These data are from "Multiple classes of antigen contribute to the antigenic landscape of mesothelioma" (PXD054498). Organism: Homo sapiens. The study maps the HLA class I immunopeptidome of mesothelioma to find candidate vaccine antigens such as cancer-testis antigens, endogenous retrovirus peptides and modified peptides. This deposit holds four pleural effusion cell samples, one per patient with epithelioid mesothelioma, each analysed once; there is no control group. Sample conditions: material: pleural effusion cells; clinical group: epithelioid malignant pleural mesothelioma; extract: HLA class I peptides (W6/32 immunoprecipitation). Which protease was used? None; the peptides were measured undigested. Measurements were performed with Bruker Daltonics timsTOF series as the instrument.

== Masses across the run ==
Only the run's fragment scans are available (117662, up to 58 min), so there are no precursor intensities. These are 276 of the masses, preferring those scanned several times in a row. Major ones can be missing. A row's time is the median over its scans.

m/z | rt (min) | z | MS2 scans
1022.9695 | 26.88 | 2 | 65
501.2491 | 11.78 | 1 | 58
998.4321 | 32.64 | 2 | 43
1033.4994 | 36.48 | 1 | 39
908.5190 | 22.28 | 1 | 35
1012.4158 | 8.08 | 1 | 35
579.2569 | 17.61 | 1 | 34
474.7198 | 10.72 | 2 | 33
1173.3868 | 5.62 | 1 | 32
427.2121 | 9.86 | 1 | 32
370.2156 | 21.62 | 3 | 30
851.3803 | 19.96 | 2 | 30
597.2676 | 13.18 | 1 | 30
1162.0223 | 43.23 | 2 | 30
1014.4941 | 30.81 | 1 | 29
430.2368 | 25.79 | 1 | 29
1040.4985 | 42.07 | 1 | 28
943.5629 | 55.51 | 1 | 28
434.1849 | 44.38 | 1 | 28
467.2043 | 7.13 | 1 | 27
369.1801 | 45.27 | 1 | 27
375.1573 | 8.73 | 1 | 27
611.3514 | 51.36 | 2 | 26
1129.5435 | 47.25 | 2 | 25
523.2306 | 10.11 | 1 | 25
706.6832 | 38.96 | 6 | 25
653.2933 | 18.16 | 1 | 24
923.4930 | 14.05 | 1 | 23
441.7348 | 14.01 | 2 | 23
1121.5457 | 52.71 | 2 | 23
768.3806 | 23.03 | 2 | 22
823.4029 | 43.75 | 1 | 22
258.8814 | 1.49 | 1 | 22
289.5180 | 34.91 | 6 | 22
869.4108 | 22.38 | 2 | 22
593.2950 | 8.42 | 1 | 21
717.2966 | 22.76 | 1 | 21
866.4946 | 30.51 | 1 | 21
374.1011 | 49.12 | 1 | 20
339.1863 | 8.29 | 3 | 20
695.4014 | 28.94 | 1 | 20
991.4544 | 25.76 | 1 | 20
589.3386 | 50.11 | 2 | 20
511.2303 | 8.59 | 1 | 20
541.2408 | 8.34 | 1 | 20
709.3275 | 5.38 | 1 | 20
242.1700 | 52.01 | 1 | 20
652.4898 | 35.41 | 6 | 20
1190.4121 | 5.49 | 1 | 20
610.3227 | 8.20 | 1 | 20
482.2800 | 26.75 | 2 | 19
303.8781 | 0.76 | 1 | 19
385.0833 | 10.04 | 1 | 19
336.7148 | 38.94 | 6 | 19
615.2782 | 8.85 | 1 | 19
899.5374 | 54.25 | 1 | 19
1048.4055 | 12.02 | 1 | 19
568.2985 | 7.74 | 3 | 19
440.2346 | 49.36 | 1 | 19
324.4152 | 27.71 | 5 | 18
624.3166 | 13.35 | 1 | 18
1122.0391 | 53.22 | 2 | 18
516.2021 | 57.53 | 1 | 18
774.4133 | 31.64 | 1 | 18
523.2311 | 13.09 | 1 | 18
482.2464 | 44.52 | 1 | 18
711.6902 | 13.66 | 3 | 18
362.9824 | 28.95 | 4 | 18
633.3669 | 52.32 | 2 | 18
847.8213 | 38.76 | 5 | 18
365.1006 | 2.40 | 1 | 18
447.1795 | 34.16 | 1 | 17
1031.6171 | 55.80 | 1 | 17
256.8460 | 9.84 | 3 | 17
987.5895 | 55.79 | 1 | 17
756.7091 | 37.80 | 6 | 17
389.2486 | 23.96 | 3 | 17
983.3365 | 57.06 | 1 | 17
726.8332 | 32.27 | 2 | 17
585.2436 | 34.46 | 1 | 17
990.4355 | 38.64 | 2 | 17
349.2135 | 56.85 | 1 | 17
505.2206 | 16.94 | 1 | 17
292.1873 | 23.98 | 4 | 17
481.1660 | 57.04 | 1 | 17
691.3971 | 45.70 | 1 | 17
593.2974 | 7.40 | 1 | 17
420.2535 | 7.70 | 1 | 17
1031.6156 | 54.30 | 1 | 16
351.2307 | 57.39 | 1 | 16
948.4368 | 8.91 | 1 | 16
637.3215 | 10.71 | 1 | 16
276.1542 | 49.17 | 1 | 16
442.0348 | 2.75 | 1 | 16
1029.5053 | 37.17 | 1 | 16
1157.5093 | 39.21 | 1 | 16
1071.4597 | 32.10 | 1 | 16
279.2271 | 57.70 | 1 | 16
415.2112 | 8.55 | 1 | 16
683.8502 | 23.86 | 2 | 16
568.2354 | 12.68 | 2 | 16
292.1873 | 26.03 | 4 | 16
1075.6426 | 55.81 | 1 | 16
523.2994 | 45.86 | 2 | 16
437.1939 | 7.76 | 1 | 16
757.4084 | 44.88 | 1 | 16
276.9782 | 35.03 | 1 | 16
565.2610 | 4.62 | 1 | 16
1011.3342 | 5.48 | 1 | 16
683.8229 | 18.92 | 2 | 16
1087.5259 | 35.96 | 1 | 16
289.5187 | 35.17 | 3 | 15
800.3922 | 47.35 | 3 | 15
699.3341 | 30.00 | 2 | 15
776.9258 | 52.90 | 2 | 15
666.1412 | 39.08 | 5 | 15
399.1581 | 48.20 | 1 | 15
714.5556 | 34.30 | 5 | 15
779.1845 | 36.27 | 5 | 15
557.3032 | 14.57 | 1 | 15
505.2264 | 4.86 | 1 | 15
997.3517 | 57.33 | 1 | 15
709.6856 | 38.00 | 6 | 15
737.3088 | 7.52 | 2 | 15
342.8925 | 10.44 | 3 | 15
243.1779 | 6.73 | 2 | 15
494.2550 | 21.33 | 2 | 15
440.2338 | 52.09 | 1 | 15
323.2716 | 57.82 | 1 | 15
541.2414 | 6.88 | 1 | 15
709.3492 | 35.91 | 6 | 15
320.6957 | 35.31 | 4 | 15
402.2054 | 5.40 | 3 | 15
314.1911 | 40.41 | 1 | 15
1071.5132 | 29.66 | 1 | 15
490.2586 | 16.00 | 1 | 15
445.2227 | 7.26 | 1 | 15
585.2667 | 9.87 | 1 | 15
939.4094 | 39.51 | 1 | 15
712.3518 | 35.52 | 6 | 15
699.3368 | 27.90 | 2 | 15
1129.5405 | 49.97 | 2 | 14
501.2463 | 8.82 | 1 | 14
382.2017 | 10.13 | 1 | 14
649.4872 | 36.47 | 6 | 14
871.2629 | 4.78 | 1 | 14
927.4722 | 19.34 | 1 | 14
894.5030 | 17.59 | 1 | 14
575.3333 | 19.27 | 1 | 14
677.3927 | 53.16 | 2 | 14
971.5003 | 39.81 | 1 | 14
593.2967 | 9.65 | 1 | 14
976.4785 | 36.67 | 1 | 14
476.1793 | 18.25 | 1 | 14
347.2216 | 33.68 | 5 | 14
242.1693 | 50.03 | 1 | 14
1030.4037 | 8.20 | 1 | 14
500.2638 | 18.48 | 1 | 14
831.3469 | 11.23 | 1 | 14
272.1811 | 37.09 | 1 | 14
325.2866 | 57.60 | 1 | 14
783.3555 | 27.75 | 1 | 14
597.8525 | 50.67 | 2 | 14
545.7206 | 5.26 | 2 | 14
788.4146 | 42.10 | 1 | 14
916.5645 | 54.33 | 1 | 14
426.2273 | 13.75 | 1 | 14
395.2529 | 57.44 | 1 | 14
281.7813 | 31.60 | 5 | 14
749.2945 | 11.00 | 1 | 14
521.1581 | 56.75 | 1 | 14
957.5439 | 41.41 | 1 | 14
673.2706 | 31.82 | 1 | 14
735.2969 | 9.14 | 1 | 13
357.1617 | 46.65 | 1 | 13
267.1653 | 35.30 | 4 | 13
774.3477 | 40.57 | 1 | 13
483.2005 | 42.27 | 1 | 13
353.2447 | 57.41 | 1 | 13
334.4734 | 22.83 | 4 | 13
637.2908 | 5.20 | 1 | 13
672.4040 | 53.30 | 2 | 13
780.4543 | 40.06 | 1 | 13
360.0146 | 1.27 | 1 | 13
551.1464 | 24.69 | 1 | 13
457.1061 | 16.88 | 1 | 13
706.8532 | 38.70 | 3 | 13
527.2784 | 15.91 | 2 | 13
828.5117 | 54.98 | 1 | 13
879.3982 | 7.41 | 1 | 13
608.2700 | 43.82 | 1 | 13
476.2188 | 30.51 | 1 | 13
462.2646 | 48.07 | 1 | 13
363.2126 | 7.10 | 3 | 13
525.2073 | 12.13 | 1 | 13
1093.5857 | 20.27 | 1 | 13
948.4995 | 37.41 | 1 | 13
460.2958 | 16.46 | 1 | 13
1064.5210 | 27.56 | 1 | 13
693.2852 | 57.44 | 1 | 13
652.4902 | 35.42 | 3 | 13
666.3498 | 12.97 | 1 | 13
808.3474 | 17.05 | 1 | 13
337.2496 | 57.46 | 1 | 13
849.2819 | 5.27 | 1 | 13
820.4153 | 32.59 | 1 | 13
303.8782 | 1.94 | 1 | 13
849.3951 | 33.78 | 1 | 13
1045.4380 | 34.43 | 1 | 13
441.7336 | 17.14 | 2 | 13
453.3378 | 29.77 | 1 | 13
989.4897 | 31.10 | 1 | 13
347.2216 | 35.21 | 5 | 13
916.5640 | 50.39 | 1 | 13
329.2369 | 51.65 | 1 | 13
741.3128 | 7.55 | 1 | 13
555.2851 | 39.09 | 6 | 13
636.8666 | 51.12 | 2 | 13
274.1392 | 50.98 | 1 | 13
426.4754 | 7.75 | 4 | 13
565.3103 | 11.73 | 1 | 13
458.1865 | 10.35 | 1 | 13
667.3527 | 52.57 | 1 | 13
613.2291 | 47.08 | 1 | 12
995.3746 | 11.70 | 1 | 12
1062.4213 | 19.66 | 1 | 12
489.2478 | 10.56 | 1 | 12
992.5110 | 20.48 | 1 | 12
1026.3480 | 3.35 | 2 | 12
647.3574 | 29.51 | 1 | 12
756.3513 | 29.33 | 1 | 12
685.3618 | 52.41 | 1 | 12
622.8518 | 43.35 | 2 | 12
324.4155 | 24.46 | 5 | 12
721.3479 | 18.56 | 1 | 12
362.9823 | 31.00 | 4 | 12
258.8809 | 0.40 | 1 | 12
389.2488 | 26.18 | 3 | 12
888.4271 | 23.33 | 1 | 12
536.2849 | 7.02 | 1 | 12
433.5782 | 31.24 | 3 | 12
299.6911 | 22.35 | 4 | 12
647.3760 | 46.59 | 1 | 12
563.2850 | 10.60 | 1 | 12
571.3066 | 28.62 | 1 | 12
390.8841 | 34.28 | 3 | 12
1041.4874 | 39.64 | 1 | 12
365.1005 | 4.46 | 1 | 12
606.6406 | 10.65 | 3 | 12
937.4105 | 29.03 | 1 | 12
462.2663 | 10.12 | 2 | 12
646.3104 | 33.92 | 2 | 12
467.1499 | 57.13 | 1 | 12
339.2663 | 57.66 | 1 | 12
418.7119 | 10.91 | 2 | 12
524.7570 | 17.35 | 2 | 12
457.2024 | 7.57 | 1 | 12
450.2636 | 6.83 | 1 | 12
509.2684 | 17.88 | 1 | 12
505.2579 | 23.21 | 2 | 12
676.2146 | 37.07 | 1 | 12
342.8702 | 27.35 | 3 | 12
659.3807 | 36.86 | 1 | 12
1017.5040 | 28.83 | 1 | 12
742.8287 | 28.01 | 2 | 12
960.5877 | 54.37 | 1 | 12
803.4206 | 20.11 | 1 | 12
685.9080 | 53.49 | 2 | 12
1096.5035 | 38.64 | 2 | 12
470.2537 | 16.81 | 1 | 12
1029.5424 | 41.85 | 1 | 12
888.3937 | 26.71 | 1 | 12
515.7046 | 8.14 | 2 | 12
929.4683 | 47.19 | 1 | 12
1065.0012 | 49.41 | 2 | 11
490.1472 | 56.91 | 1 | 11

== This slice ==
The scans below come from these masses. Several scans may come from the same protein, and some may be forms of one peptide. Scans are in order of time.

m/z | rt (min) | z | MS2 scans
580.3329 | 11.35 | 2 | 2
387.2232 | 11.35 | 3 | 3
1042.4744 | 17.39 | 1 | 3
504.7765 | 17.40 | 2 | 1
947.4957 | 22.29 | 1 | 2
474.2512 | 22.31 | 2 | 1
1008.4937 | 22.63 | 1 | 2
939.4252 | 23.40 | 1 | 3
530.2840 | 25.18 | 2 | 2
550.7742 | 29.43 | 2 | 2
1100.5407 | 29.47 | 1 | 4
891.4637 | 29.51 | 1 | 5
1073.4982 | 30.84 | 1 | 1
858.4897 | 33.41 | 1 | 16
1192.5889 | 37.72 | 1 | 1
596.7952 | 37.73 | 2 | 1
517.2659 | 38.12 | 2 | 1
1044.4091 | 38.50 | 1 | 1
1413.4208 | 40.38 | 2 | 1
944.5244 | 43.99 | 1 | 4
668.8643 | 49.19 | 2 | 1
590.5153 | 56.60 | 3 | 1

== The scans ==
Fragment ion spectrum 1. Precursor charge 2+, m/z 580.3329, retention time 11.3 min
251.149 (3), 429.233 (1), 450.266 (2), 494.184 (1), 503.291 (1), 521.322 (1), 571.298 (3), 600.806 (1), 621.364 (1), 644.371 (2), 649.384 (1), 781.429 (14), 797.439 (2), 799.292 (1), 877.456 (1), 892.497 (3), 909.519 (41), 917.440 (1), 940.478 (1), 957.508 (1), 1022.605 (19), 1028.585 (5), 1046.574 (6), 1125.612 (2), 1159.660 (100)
Rank 1: HIKHRVQEL
ID confidence: almost certain
Other contenders: nothing close
From: Talin-1 (TLN1, Q9Y490)
Interpreted peaks:
b2 251.149
b7++ 450.266
y8-NH3++ 503.291
int(KHRV) 521.322
y5 644.371
y6 781.429
y7-NH3 892.497
y7 909.519
y8 1022.605
b8 1028.585
precursor 1159.660

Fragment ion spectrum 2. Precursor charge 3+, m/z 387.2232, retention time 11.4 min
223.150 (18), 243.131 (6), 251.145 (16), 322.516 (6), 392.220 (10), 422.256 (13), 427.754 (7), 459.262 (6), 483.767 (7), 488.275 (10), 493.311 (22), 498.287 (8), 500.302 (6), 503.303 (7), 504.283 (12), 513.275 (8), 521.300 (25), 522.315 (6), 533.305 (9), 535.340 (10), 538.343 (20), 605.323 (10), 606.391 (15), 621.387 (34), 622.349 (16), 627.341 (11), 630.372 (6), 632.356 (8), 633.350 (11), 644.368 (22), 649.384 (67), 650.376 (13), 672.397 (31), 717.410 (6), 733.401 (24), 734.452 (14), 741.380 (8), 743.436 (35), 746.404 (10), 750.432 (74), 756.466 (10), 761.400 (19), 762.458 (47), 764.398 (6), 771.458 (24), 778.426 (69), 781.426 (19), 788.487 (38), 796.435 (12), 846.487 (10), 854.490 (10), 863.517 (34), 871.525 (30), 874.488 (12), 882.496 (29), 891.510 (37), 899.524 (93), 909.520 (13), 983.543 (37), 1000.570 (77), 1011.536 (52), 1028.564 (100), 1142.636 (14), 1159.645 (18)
Same neutral mass as scan 1, in a different charge state and at about the same time. Recurring here: that scan's b2, b8, y5, y6 and y7.
Rank 1: HIKHRVQEL
ID confidence: almost certain
Other contenders: nothing close
From: Talin-1 (TLN1, Q9Y490)
Interpreted peaks:
a2 223.150
y2-H2O 243.131
b2 251.145
int(KHR) 422.256
b4-H2O 498.287
int(RVQE) 513.275
int(IKHR) 535.340
y5-NH3 627.341
y5 644.368
b5 672.397
y6-NH3 764.398
b6 771.458
y6 781.426
a7 871.525
b7-NH3 882.496
y7-H2O 891.510
b7 899.524
y7 909.520
a8 1000.570
b8-NH3 1011.536
b8 1028.564
precursor 1159.645

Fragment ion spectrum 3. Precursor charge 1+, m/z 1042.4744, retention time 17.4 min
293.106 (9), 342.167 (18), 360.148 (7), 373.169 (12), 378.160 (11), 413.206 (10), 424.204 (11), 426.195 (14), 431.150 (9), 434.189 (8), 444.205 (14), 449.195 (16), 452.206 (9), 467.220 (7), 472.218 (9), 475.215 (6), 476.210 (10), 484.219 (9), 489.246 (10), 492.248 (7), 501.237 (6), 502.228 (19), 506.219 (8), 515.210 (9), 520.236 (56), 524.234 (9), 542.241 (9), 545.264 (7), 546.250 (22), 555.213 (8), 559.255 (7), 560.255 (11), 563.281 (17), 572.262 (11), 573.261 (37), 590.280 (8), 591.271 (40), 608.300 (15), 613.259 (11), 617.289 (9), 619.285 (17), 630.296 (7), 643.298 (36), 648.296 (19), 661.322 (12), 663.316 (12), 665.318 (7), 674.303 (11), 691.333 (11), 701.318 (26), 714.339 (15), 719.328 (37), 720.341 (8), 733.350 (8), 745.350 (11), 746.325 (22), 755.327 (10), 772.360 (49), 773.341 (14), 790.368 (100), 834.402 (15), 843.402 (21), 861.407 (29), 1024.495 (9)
Rank 1: FTEAAAQAAY
ID confidence: almost certain
Other contenders: nothing close
From: Talin-1 (TLN1, Q9Y490)
Interpreted peaks:
int(TEAA) 373.169
b3 378.160
b4 449.195
y4 452.206
b5-H2O 502.228
y5-NH3 506.219
b5 520.236
a6 563.281
b6-H2O 573.261
b6 591.271
y7-NH3 648.296
y7 665.318
a7 691.333
b7-H2O 701.318
b7 719.328
b7 iso1 720.341
b8-H2O 772.360
b8-NH3 773.341
b8 790.368
b9-H2O 843.402
b9 861.407

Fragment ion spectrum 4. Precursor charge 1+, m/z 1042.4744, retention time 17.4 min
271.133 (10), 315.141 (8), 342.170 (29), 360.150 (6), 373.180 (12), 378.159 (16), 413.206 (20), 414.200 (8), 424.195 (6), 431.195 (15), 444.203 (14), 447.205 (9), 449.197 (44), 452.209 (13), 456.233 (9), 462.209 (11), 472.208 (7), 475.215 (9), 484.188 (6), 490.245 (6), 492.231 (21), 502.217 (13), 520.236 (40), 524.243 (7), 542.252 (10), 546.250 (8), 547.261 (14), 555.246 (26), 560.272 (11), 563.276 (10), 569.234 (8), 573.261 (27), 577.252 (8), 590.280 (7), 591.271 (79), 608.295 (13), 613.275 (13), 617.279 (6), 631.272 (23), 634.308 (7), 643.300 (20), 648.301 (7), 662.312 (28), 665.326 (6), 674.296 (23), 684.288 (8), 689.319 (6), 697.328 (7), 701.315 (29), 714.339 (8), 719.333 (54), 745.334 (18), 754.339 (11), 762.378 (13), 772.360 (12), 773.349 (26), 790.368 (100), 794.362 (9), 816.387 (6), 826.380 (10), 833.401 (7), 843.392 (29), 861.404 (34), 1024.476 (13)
The same precursor as scan 3 and at about the same time. The peaks in common include that scan's b4, b5, b6, b7, b8, b9, y4 and y7.
Rank 1: FTEAAAQAAY
ID confidence: almost certain
Other contenders: nothing close
From: Talin-1 (TLN1, Q9Y490)
Interpreted peaks:
int(AAQ) 271.133
int(AAAQ) 342.170
b3 378.159
b4 449.197
y4 452.209
b5-H2O 502.217
b5 520.236
a6 563.276
b6-H2O 573.261
y6-NH3 577.252
b6 591.271
y7-NH3 648.301
y7 665.326
b7-H2O 701.315
b7 719.333
a8 762.378
b8-H2O 772.360
b8-NH3 773.349
b8 790.368
y8 794.362
a9 833.401
b9-H2O 843.392
b9 861.404
precursor-H2O 1024.476

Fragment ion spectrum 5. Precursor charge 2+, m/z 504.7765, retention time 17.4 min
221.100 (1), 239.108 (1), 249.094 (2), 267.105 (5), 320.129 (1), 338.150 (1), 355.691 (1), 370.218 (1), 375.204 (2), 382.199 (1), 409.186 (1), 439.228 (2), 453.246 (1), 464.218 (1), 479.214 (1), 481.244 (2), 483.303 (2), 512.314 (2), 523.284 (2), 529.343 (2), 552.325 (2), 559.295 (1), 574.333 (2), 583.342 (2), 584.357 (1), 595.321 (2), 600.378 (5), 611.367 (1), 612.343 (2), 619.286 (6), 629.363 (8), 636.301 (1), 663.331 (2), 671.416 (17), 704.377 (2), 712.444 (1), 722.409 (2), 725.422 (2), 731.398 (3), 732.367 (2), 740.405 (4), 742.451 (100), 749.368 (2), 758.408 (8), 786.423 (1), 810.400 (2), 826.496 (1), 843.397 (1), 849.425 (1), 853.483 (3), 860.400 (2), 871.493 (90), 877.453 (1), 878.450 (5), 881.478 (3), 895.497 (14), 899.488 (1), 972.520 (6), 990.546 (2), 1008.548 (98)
Rank 1: HEAAARIQL
ID confidence: almost certain
Other contenders: nothing close
From: Spatacsin (SPG11, Q96JI7)
Interpreted peaks:
a2 239.108
b2-H2O 249.094
b2 267.105
b3-H2O 320.129
b3 338.150
int(AAAR) 370.218
b7++ 375.204
b4 409.186
b8++ 439.228
y4-NH3 512.314
y4 529.343
y5-NH3 583.342
y5 600.378
b6-NH3 619.286
b6 636.301
y6 671.416
y7-NH3 725.422
b7-H2O 731.398
b7-NH3 732.367
y7 742.451
y8-H2O 853.483
y8 871.493
b8 877.453
precursor 1008.548

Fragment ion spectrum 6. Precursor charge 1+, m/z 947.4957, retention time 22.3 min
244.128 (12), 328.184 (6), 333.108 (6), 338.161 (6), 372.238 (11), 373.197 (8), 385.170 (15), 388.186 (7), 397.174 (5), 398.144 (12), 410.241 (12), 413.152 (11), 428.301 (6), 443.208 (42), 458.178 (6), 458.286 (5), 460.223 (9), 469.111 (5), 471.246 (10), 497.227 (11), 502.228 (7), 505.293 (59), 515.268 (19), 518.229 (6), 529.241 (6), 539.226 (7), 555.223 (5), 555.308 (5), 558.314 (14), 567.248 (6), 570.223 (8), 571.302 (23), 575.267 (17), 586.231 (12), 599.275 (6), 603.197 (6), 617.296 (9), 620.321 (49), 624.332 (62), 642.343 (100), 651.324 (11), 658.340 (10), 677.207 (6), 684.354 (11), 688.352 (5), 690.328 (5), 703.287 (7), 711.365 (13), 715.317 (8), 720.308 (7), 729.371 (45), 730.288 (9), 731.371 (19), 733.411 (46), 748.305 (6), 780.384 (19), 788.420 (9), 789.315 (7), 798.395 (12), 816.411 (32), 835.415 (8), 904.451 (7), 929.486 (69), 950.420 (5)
Rank 1: DVLDKASSL
ID confidence: almost certain
Other contenders: nothing close
From: Talin-1 (TLN1, Q9Y490)
Interpreted peaks:
int(DK) 244.128
b3 328.184
b4 443.208
y5 505.293
b5 571.302
y6 620.321
b6-H2O 624.332
b6 642.343
b7-H2O 711.365
b7 729.371
y7 733.411
b8-H2O 798.395
b8 816.411
precursor-H2O 929.486

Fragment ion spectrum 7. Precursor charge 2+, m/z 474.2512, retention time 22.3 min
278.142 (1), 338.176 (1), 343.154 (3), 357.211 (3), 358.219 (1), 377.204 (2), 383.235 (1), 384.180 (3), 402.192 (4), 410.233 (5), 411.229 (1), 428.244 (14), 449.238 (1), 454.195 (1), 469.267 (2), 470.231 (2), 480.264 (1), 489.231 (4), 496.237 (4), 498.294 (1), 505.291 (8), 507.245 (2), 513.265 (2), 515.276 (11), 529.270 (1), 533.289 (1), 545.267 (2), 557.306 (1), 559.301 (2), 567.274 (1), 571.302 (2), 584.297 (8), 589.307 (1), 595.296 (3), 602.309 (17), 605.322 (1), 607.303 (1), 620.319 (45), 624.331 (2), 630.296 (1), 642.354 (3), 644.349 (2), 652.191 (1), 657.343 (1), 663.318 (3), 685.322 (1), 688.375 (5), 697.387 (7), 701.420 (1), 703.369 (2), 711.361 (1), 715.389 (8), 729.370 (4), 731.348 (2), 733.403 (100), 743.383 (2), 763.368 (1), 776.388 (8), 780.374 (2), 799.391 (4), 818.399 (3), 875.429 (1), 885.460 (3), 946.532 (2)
Same neutral mass as scan 6, at another charge and at about the same time. Shared peaks include scan 6's b5, b7, y5, y6 and y7.
Rank 1: DVLDKASSL
ID confidence: almost certain
Other contenders: nothing close
From: Talin-1 (TLN1, Q9Y490)
Interpreted peaks:
int(LDK) 357.211
int(LDK) iso1 358.219
y4 377.204
int(DKAS) 402.192
int(LDKA) 428.244
y5 505.291
b5 571.302
y6-H2O 602.309
y6 620.319
b6-H2O 624.331
b7-H2O 711.361
y7-H2O 715.389
b7 729.370
y7 733.403

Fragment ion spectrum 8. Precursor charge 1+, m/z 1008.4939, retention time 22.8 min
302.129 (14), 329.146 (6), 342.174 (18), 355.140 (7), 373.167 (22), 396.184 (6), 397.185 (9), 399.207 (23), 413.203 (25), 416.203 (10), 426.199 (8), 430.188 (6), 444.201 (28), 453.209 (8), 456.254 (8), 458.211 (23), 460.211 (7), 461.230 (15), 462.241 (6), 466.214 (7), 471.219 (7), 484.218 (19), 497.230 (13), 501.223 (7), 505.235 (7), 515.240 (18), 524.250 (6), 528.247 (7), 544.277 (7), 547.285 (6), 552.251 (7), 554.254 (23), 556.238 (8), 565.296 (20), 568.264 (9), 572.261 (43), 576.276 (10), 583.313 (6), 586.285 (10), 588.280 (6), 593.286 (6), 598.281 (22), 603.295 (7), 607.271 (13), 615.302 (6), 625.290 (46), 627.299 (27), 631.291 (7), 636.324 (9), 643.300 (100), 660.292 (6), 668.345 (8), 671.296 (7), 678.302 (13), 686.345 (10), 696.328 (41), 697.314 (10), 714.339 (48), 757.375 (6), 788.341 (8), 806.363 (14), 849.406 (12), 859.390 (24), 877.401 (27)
Rank 1: TEAAAQAAYL
ID confidence: almost certain
Other contenders: nothing close
From: Talin-1 (TLN1, Q9Y490) (or a close relative)
Interpreted peaks:
b3 302.129
int(AAAQ) 342.174
b4 373.167
a5 416.203
b5-H2O 426.199
b5 444.201
b6-H2O 554.254
y5 565.296
b6 572.261
a7 615.302
b7-H2O 625.290
y6 636.324
b7 643.300
a8 686.345
b8-H2O 696.328
b8-NH3 697.314
b8 714.339
a9 849.406
b9-H2O 859.390
b9 877.401

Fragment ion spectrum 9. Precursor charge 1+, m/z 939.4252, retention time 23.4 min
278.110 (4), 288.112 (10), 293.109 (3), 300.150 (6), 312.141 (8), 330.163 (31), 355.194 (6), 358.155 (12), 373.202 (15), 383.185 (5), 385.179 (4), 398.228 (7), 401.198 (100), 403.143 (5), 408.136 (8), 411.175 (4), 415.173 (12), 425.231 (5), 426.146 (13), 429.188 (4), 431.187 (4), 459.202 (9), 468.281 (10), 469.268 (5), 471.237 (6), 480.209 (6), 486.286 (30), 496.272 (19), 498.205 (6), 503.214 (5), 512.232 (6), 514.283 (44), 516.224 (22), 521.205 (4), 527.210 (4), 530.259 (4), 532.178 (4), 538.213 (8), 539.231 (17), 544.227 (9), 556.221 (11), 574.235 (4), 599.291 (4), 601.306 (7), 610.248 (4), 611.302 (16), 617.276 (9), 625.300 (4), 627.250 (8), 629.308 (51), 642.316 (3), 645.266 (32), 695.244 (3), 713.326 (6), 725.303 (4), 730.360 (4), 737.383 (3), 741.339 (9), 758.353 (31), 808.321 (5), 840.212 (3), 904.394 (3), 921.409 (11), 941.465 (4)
Rank 1: LTDAIDEY
ID confidence: highly likely
Other contenders: TPTTIDEY, less likely
The fragments do not clearly separate these candidates.
From: Spatacsin (SPG11, Q96JI7)
Interpreted peaks (top candidate):
int(TDA) 288.112
y2-H2O 293.109
int(DAI) 300.150
b3 330.163
int(IDE) 358.155
a4 373.202
b4-H2O 383.185
b4 401.198
y3-H2O 408.136
int(DAID) 415.173
y3 426.146
int(AIDE) 429.188
a5 486.286
b5-H2O 496.272
b5 514.283
y4 539.231
a6 601.306
b6-H2O 611.302
b6 629.308
a7 730.360
b7 758.353
y7-H2O 808.321
precursor-H2O 921.409

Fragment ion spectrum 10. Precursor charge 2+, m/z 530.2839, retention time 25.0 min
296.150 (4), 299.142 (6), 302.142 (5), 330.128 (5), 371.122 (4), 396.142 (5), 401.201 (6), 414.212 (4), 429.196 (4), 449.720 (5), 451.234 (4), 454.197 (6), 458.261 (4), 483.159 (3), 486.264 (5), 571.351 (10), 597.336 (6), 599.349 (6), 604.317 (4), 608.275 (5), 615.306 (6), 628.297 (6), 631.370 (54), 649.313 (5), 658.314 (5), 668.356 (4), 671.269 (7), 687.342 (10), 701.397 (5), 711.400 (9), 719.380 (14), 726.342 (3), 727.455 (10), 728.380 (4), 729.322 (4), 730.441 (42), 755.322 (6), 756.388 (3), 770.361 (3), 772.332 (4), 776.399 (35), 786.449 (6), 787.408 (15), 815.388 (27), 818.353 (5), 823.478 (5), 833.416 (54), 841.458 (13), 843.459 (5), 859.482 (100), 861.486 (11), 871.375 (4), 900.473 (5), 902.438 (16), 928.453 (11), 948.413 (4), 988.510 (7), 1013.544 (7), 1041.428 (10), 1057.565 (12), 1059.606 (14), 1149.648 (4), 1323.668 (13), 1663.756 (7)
Rank 1: AEEVTRELL
ID confidence: almost certain
Other contenders: nothing close
From: Spatacsin (SPG11, Q96JI7)
Interpreted peaks:
b3 330.128
a4 401.201
b4 429.196
y8-NH3++ 486.264
y5 631.370
y6 730.441
b7 815.388
y7-H2O 841.458
y7 859.482
a8 900.473
b8 928.453
y8 988.510

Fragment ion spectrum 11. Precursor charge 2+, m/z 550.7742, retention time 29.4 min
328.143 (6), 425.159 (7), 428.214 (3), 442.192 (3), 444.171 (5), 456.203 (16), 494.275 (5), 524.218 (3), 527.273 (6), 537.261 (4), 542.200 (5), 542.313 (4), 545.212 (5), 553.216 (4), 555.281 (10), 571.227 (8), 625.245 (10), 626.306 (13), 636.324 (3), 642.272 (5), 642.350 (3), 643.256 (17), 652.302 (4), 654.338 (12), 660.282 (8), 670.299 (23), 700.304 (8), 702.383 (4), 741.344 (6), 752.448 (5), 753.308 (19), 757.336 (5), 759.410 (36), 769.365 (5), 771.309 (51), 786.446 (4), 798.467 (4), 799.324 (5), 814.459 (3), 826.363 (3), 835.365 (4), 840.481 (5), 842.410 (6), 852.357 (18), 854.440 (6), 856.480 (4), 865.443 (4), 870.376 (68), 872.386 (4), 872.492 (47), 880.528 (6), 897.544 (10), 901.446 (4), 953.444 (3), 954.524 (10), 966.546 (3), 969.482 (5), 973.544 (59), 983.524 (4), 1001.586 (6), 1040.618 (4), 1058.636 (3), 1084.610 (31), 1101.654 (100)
Rank 1: AEDPETQVVL
ID confidence: almost certain
Other contenders: nothing close
From: Talin-1 (TLN1, Q9Y490)
Interpreted peaks:
int(PET) 328.143
int(PETQ) 456.203
b5 542.200
y5-NH3 542.313
int(PETQV) 555.281
b6-H2O 625.245
b6 643.256
int(PETQVV) 654.338
b7-H2O 753.308
b7 771.309
b8-H2O 852.357
b8 870.376
b9 969.482

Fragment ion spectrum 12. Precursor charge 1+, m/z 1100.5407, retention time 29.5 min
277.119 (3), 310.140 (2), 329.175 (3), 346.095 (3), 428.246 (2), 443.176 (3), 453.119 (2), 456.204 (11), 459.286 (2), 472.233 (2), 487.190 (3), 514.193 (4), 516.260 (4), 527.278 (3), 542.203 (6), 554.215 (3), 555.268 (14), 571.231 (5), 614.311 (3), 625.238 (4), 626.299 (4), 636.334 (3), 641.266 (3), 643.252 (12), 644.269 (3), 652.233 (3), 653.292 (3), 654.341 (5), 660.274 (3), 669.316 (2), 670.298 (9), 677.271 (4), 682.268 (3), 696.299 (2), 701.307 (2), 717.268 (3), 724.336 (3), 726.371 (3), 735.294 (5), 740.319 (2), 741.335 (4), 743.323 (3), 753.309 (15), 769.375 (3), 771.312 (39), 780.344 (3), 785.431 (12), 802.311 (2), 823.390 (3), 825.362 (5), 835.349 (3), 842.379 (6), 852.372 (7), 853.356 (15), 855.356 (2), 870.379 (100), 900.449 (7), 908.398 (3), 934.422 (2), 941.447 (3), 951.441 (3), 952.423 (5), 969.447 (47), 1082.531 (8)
The same neutral mass as scan 11, in a different charge state and at about the same time. The peaks in common include that scan's b5, b6, b7 and b8.
Rank 1: AEDPETQVVL
ID confidence: almost certain
Other contenders: nothing close
From: Talin-1 (TLN1, Q9Y490)
Interpreted peaks:
int(TQV) 329.175
int(TQVV) 428.246
int(DPET) 443.176
int(PETQ) 456.204
b5 542.203
int(PETQV) 555.268
b6-H2O 625.238
b6 643.252
int(PETQVV) 654.341
a7 743.323
b7-H2O 753.309
b7 771.312
y7 785.431
a8 842.379
b8-H2O 852.372
b8-NH3 853.356
b8 870.379
y8 900.449
a9 941.447
b9-H2O 951.441
b9-NH3 952.423
b9 969.447
precursor-H2O 1082.531

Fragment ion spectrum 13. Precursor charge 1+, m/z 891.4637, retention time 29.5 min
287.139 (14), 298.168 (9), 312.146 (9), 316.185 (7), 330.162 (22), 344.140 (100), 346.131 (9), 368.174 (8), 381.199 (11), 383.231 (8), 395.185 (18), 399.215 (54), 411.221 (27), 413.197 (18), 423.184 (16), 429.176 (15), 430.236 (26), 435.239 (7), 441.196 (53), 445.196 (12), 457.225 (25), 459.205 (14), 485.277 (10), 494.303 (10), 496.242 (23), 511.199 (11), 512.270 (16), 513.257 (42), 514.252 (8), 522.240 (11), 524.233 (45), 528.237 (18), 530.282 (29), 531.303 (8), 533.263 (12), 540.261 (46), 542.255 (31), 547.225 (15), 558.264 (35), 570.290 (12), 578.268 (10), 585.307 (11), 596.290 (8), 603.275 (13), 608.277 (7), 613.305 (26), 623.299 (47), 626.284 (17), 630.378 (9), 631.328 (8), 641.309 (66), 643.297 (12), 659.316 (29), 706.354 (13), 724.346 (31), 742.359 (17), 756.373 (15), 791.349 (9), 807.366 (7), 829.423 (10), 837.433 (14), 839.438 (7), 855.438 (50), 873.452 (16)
Rank 1: VEDLTTTL
ID confidence: highly likely
Other contenders: nothing close
From: Talin-1 (TLN1, Q9Y490)
Interpreted peaks:
int(DLT-H2O) 312.146
y3-H2O 316.185
int(DLT) 330.162
b3 344.140
y4 435.239
b4 457.225
int(EDLT) 459.205
a5 530.282
b5-H2O 540.261
b5 558.264
a6 631.328
b6-H2O 641.309
b6 659.316
b7-H2O 742.359
precursor-H2O 873.452

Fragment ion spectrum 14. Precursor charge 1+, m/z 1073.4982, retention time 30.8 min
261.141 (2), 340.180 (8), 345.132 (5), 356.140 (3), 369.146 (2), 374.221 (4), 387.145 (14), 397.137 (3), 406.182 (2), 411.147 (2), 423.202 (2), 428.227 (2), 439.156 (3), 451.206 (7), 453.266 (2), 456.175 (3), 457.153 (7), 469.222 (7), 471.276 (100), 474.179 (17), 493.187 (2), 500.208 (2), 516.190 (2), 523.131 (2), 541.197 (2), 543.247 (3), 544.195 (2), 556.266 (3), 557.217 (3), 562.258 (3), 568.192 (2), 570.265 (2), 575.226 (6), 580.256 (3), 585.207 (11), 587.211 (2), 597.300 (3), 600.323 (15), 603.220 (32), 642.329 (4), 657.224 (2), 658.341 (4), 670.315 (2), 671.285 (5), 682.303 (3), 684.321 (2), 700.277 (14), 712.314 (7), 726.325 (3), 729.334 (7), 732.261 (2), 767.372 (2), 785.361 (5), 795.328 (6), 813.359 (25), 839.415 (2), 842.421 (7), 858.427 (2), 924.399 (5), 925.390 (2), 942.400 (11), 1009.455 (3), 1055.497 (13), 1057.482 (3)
Rank 1: SEQEEPIEL
ID confidence: almost certain
Other contenders: nothing close
From: Spatacsin (SPG11, Q96JI7)
Interpreted peaks:
y2 261.141
int(EPI) 340.180
b3 345.132
int(EEP) 356.140
y3 374.221
int(EQE) 387.145
y4-H2O 453.266
b4-H2O 456.175
b4-NH3 457.153
int(EEPI) 469.222
y4 471.276
b4 474.179
int(EQEE) 516.190
a5 575.226
b5-H2O 585.207
y5 600.323
b5 603.220
b6 700.277
a7 785.361
b7-H2O 795.328
b7 813.359
y7-H2O 839.415
b8-H2O 924.399
b8-NH3 925.390
b8 942.400
precursor-H2O 1055.497

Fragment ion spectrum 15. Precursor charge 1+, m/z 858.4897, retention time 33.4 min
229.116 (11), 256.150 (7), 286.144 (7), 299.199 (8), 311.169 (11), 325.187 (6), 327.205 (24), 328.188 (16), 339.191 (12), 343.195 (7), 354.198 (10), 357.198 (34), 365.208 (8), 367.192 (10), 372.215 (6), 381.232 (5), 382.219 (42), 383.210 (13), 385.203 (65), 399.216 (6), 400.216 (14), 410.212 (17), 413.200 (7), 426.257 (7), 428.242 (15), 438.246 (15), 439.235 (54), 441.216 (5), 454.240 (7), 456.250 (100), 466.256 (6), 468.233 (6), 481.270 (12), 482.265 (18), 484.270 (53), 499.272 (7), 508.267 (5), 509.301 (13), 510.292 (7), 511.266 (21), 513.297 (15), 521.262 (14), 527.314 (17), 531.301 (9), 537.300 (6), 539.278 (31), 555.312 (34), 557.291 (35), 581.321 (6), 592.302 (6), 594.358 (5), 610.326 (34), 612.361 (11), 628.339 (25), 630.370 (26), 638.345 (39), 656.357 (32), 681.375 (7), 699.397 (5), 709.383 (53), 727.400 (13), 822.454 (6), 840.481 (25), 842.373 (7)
Rank 1: VEVGVATAL
ID confidence: almost certain
Other contenders: nothing close
From: Phospholipase A and acyltransferase 4 (PLAAT4, Q9UL19)
Interpreted peaks:
b2 229.116
int(VGVA) 327.205
b3 328.188
int(VATA) 343.195
y4-H2O 357.198
b4-H2O 367.192
b4 385.203
b5-H2O 466.256
b5 484.270
y6-H2O 513.297
a6 527.314
y6 531.301
b6-H2O 537.300
b6 555.312
y7-H2O 612.361
y7 630.370
b7-H2O 638.345
b7 656.357
a8 699.397
b8-H2O 709.383
b8 727.400
precursor-H2O 840.481

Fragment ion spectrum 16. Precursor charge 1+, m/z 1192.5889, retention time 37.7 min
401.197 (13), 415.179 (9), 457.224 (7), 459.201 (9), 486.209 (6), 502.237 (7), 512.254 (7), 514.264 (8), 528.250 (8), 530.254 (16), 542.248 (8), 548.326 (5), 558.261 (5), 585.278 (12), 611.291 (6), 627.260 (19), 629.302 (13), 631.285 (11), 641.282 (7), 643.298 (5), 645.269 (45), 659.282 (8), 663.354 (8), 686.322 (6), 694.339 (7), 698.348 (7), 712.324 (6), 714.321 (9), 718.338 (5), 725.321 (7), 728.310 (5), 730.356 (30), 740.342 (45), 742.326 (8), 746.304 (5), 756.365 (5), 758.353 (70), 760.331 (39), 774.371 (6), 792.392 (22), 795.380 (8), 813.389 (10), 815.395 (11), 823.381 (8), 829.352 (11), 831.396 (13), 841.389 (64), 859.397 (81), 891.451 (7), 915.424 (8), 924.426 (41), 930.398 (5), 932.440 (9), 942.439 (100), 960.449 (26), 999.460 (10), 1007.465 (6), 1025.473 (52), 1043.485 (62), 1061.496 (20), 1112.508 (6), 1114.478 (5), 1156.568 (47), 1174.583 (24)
Compared with scan 13, this peptide measures about 301.13 Da heavier. Shifted by that mass: scan 13's b3 to 645.269 (b6 here), b4 to 758.353 (b7 here), b5 to 859.397 (b8 here), b6 to 960.449 (b9 here).
Rank 1: TEAVEDLTTTL
ID confidence: almost certain
Other contenders: nothing close
From: Talin-1 (TLN1, Q9Y490)
Interpreted peaks:
b4 401.197
int(AVED) 415.179
int(VEDL) 457.224
int(EDLT) 459.201
y5 548.326
b6-H2O 627.260
b6 645.269
y6 663.354
a7 730.356
b7-H2O 740.342
b7 758.353
y7-H2O 774.371
y7 792.392
a8 831.396
b8-H2O 841.389
b8 859.397
y8 891.451
a9 932.440
b9-H2O 942.439
b9 960.449
b10-H2O 1043.485
b10 1061.496
precursor-H2O 1174.583

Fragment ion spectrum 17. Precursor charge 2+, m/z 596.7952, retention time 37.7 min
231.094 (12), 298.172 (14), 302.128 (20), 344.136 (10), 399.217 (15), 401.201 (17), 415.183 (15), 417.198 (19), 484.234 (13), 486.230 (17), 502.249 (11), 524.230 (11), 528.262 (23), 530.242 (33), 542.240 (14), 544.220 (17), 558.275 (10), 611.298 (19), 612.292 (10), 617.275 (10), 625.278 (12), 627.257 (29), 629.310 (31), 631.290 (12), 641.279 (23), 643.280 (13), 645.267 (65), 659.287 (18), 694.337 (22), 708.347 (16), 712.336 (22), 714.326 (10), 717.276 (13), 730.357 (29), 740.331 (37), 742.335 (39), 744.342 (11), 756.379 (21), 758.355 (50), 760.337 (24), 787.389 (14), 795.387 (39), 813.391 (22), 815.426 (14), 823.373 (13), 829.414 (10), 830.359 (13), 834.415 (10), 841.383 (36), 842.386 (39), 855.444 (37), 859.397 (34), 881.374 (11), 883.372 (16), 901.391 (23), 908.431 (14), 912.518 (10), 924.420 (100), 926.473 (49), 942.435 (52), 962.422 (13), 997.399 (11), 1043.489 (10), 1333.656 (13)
The same neutral mass as scan 16, in a different charge state and at about the same time. The peaks in common include that scan's b4, b6, b7 and b8.
Rank 1: TEAVEDLTTTL
ID confidence: almost certain
Other contenders: nothing close
From: Talin-1 (TLN1, Q9Y490)
Interpreted peaks:
b2 231.094
b3 302.128
b4 401.201
int(AVED) 415.183
a5 502.249
b5 530.242
a6 617.275
b6-H2O 627.257
b6 645.267
a7 730.357
b7-H2O 740.331
b7 758.355
b8-H2O 841.383
b8 859.397
b9-H2O 942.435
b10-H2O 1043.489

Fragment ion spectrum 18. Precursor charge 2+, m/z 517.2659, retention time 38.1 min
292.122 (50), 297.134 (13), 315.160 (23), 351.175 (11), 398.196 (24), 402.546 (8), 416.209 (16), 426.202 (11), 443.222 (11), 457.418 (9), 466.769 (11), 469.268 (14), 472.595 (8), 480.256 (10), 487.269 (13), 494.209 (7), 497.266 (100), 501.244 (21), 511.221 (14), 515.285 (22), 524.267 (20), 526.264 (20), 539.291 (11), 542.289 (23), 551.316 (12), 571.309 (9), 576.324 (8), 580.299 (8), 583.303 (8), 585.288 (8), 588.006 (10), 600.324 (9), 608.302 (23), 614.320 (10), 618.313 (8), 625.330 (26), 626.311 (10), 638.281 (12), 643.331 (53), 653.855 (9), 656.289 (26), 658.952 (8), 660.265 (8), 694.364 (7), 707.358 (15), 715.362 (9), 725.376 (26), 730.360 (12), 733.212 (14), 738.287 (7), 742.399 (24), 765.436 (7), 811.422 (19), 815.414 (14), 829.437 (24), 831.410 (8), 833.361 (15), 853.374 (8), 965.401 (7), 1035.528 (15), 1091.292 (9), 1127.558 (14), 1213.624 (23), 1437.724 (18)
Rank 1: SLNTVQVSW
ID confidence: almost certain
Other contenders: nothing close
From: NF-kappa-B inhibitor zeta (NFKBIZ, Q9BYH8)
Interpreted peaks:
y2 292.122
b3 315.160
b4-H2O 398.196
b4 416.209
int(NTVQ) 443.222
b5-H2O 497.266
y4-H2O 501.244
b5 515.285
y5 618.313
b6-H2O 625.330
b6-NH3 626.311
b6 643.331
b7-NH3 725.376
b7 742.399
b8-H2O 811.422
y7-H2O 815.414
b8 829.437

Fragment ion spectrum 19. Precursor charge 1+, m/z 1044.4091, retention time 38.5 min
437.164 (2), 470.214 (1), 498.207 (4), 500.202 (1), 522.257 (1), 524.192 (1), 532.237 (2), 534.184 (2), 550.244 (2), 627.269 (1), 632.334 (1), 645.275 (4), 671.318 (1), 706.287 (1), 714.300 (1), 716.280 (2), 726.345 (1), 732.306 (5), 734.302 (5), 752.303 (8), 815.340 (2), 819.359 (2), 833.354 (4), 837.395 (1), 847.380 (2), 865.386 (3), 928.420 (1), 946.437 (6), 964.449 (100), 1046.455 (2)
Rank 1: EYSLDSCDL
ID confidence: more likely than not
Other contenders: nothing close
From: Annexin-2 receptor (ANXA2R, Q3ZCQ2), if the peptide is right
Interpreted peaks:
y4 437.164
y5-H2O 534.184
y7-H2O 734.302
y7 752.303

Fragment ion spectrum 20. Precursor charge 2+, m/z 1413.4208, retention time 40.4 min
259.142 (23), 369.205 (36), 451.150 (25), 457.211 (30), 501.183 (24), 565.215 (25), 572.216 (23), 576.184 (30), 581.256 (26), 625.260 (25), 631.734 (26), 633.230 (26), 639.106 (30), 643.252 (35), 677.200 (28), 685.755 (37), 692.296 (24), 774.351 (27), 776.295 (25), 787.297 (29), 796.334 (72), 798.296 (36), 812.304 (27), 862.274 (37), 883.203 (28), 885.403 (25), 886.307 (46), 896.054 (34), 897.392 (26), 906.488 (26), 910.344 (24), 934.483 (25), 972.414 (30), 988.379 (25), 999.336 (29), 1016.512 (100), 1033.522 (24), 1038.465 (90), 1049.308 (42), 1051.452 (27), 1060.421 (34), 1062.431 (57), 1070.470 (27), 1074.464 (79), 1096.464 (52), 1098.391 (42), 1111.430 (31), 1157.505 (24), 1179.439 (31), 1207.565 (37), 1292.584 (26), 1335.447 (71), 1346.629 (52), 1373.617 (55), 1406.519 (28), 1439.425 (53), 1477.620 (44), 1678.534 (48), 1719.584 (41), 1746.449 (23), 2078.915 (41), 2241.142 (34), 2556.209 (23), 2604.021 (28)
Rank 1: not identified

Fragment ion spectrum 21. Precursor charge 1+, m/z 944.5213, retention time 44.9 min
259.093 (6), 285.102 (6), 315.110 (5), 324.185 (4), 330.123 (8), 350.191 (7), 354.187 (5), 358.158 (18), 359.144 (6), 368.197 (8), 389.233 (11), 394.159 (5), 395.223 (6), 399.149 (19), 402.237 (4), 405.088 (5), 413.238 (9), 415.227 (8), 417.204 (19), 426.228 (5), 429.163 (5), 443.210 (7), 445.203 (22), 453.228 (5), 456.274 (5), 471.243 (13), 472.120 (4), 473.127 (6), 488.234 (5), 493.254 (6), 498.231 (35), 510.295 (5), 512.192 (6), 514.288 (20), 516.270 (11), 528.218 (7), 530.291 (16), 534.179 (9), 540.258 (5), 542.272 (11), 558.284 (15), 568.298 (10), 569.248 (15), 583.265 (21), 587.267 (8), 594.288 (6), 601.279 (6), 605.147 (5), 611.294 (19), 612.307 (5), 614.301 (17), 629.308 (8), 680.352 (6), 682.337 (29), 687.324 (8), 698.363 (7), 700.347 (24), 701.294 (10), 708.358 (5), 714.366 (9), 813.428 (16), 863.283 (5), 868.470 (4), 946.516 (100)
Rank 1: EEVIASAIL
ID confidence: highly likely
Other contenders: nothing close
From: Spatacsin (SPG11, Q96JI7)
Interpreted peaks:
b2 259.093
b3 358.158
int(EVIA) 413.238
b4-H2O 453.228
y5-H2O 456.274
b4 471.243
a5 514.288
b5 542.272
b6-H2O 611.294
b6-H2O iso1 612.307
b6 629.308
b7-H2O 682.337
b7 700.347
b8 813.428

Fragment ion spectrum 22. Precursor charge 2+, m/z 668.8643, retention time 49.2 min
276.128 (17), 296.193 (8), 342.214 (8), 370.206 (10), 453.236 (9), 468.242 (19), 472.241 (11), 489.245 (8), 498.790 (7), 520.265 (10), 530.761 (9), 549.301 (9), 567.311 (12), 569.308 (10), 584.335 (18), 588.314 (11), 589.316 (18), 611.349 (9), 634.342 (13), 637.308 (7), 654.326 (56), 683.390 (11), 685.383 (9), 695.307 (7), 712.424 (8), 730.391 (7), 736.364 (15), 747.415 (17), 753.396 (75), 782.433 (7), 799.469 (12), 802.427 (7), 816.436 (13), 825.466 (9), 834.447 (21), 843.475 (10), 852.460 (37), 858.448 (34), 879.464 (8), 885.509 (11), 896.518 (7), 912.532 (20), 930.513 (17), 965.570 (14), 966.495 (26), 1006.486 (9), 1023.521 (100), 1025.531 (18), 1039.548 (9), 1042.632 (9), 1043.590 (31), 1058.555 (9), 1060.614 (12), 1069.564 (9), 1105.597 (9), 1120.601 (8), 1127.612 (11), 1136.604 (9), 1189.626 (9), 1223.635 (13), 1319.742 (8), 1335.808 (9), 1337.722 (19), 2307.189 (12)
Rank 1: ISIGNVVKTMQF
ID confidence: almost certain
Other contenders: nothing close
From: Talin-1 (TLN1, Q9Y490)
Interpreted peaks:
y2-H2O 276.128
b3-H2O 296.193
int(GNVV) 370.206
b5-NH3 468.242
int(KTMQ) 489.245
b6-NH3 567.311
b6 584.335
y5-NH3 637.308
y5 654.326
b7 683.390
y6-NH3 736.364
y6 753.396
y7-H2O 834.447
y7 852.460
b9 912.532
y8 966.495
y9-NH3 1006.486
y9 1023.521
b10 1043.590
y10 1136.604
y11 1223.635

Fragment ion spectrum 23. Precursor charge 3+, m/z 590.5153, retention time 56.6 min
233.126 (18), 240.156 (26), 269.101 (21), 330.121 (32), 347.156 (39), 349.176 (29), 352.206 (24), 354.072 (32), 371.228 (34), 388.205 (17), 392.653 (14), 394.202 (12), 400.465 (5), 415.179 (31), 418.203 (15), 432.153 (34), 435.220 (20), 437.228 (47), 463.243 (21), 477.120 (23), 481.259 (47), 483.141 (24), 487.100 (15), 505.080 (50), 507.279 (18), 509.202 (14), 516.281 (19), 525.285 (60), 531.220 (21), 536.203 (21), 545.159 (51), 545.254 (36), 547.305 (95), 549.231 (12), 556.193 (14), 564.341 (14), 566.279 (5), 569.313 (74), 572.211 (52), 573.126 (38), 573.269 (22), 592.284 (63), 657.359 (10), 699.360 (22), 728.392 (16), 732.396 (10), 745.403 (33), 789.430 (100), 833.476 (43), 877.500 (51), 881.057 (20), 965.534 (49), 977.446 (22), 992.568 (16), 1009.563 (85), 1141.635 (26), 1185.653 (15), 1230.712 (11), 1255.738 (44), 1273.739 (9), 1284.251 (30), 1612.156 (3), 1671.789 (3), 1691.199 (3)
Rank 1: unidentified

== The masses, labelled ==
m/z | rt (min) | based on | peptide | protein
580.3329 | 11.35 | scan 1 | HIKHRVQEL | TLN1
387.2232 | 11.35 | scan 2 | HIKHRVQEL | TLN1
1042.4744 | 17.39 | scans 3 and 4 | FTEAAAQAAY | TLN1
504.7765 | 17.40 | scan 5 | HEAAARIQL | SPG11
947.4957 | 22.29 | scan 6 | DVLDKASSL | TLN1
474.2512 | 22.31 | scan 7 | DVLDKASSL | TLN1
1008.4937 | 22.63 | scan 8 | TEAAAQAAYL | TLN1 (or a close relative)
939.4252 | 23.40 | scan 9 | LTDAIDEY | SPG11
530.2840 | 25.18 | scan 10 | AEEVTRELL | SPG11
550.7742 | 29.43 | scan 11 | AEDPETQVVL | TLN1
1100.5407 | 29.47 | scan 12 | AEDPETQVVL | TLN1
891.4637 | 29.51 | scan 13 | VEDLTTTL | TLN1
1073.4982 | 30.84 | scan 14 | SEQEEPIEL | SPG11
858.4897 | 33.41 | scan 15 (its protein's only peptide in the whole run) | VEVGVATAL | PLAAT4 (rests on one peptide)
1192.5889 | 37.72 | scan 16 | TEAVEDLTTTL | TLN1
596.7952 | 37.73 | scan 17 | TEAVEDLTTTL | TLN1
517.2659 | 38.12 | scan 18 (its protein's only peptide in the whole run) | SLNTVQVSW | NFKBIZ (rests on one peptide)
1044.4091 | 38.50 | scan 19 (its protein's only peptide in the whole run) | EYSLDSCDL (uncertain) | ANXA2R, if the peptide is right (rests on one peptide)
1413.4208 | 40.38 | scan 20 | unknown | -
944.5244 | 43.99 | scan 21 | EEVIASAIL | SPG11
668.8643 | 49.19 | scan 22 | ISIGNVVKTMQF | TLN1
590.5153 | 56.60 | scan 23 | unknown | -

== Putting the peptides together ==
- Scans 1, 2, 3, 4, 6, 7, 8, 11, 12, 13, 16, 17 and 22: 8 peptides of Talin-1 (TLN1, Q9Y490). These scans cover residues 8-19, 1157-1165, 1436-1446, 1804-1814, 1915-1923 and 2071-2080 of its 2541 residues. 1 of the peptides could also come from a close relative.
- Scans 5, 9, 10, 14 and 21: 5 peptides of Spatacsin (SPG11, Q96JI7). These scans cover residues 419-427, 661-668, 689-697, 2054-2062 and 2235-2243 of its 2443 residues.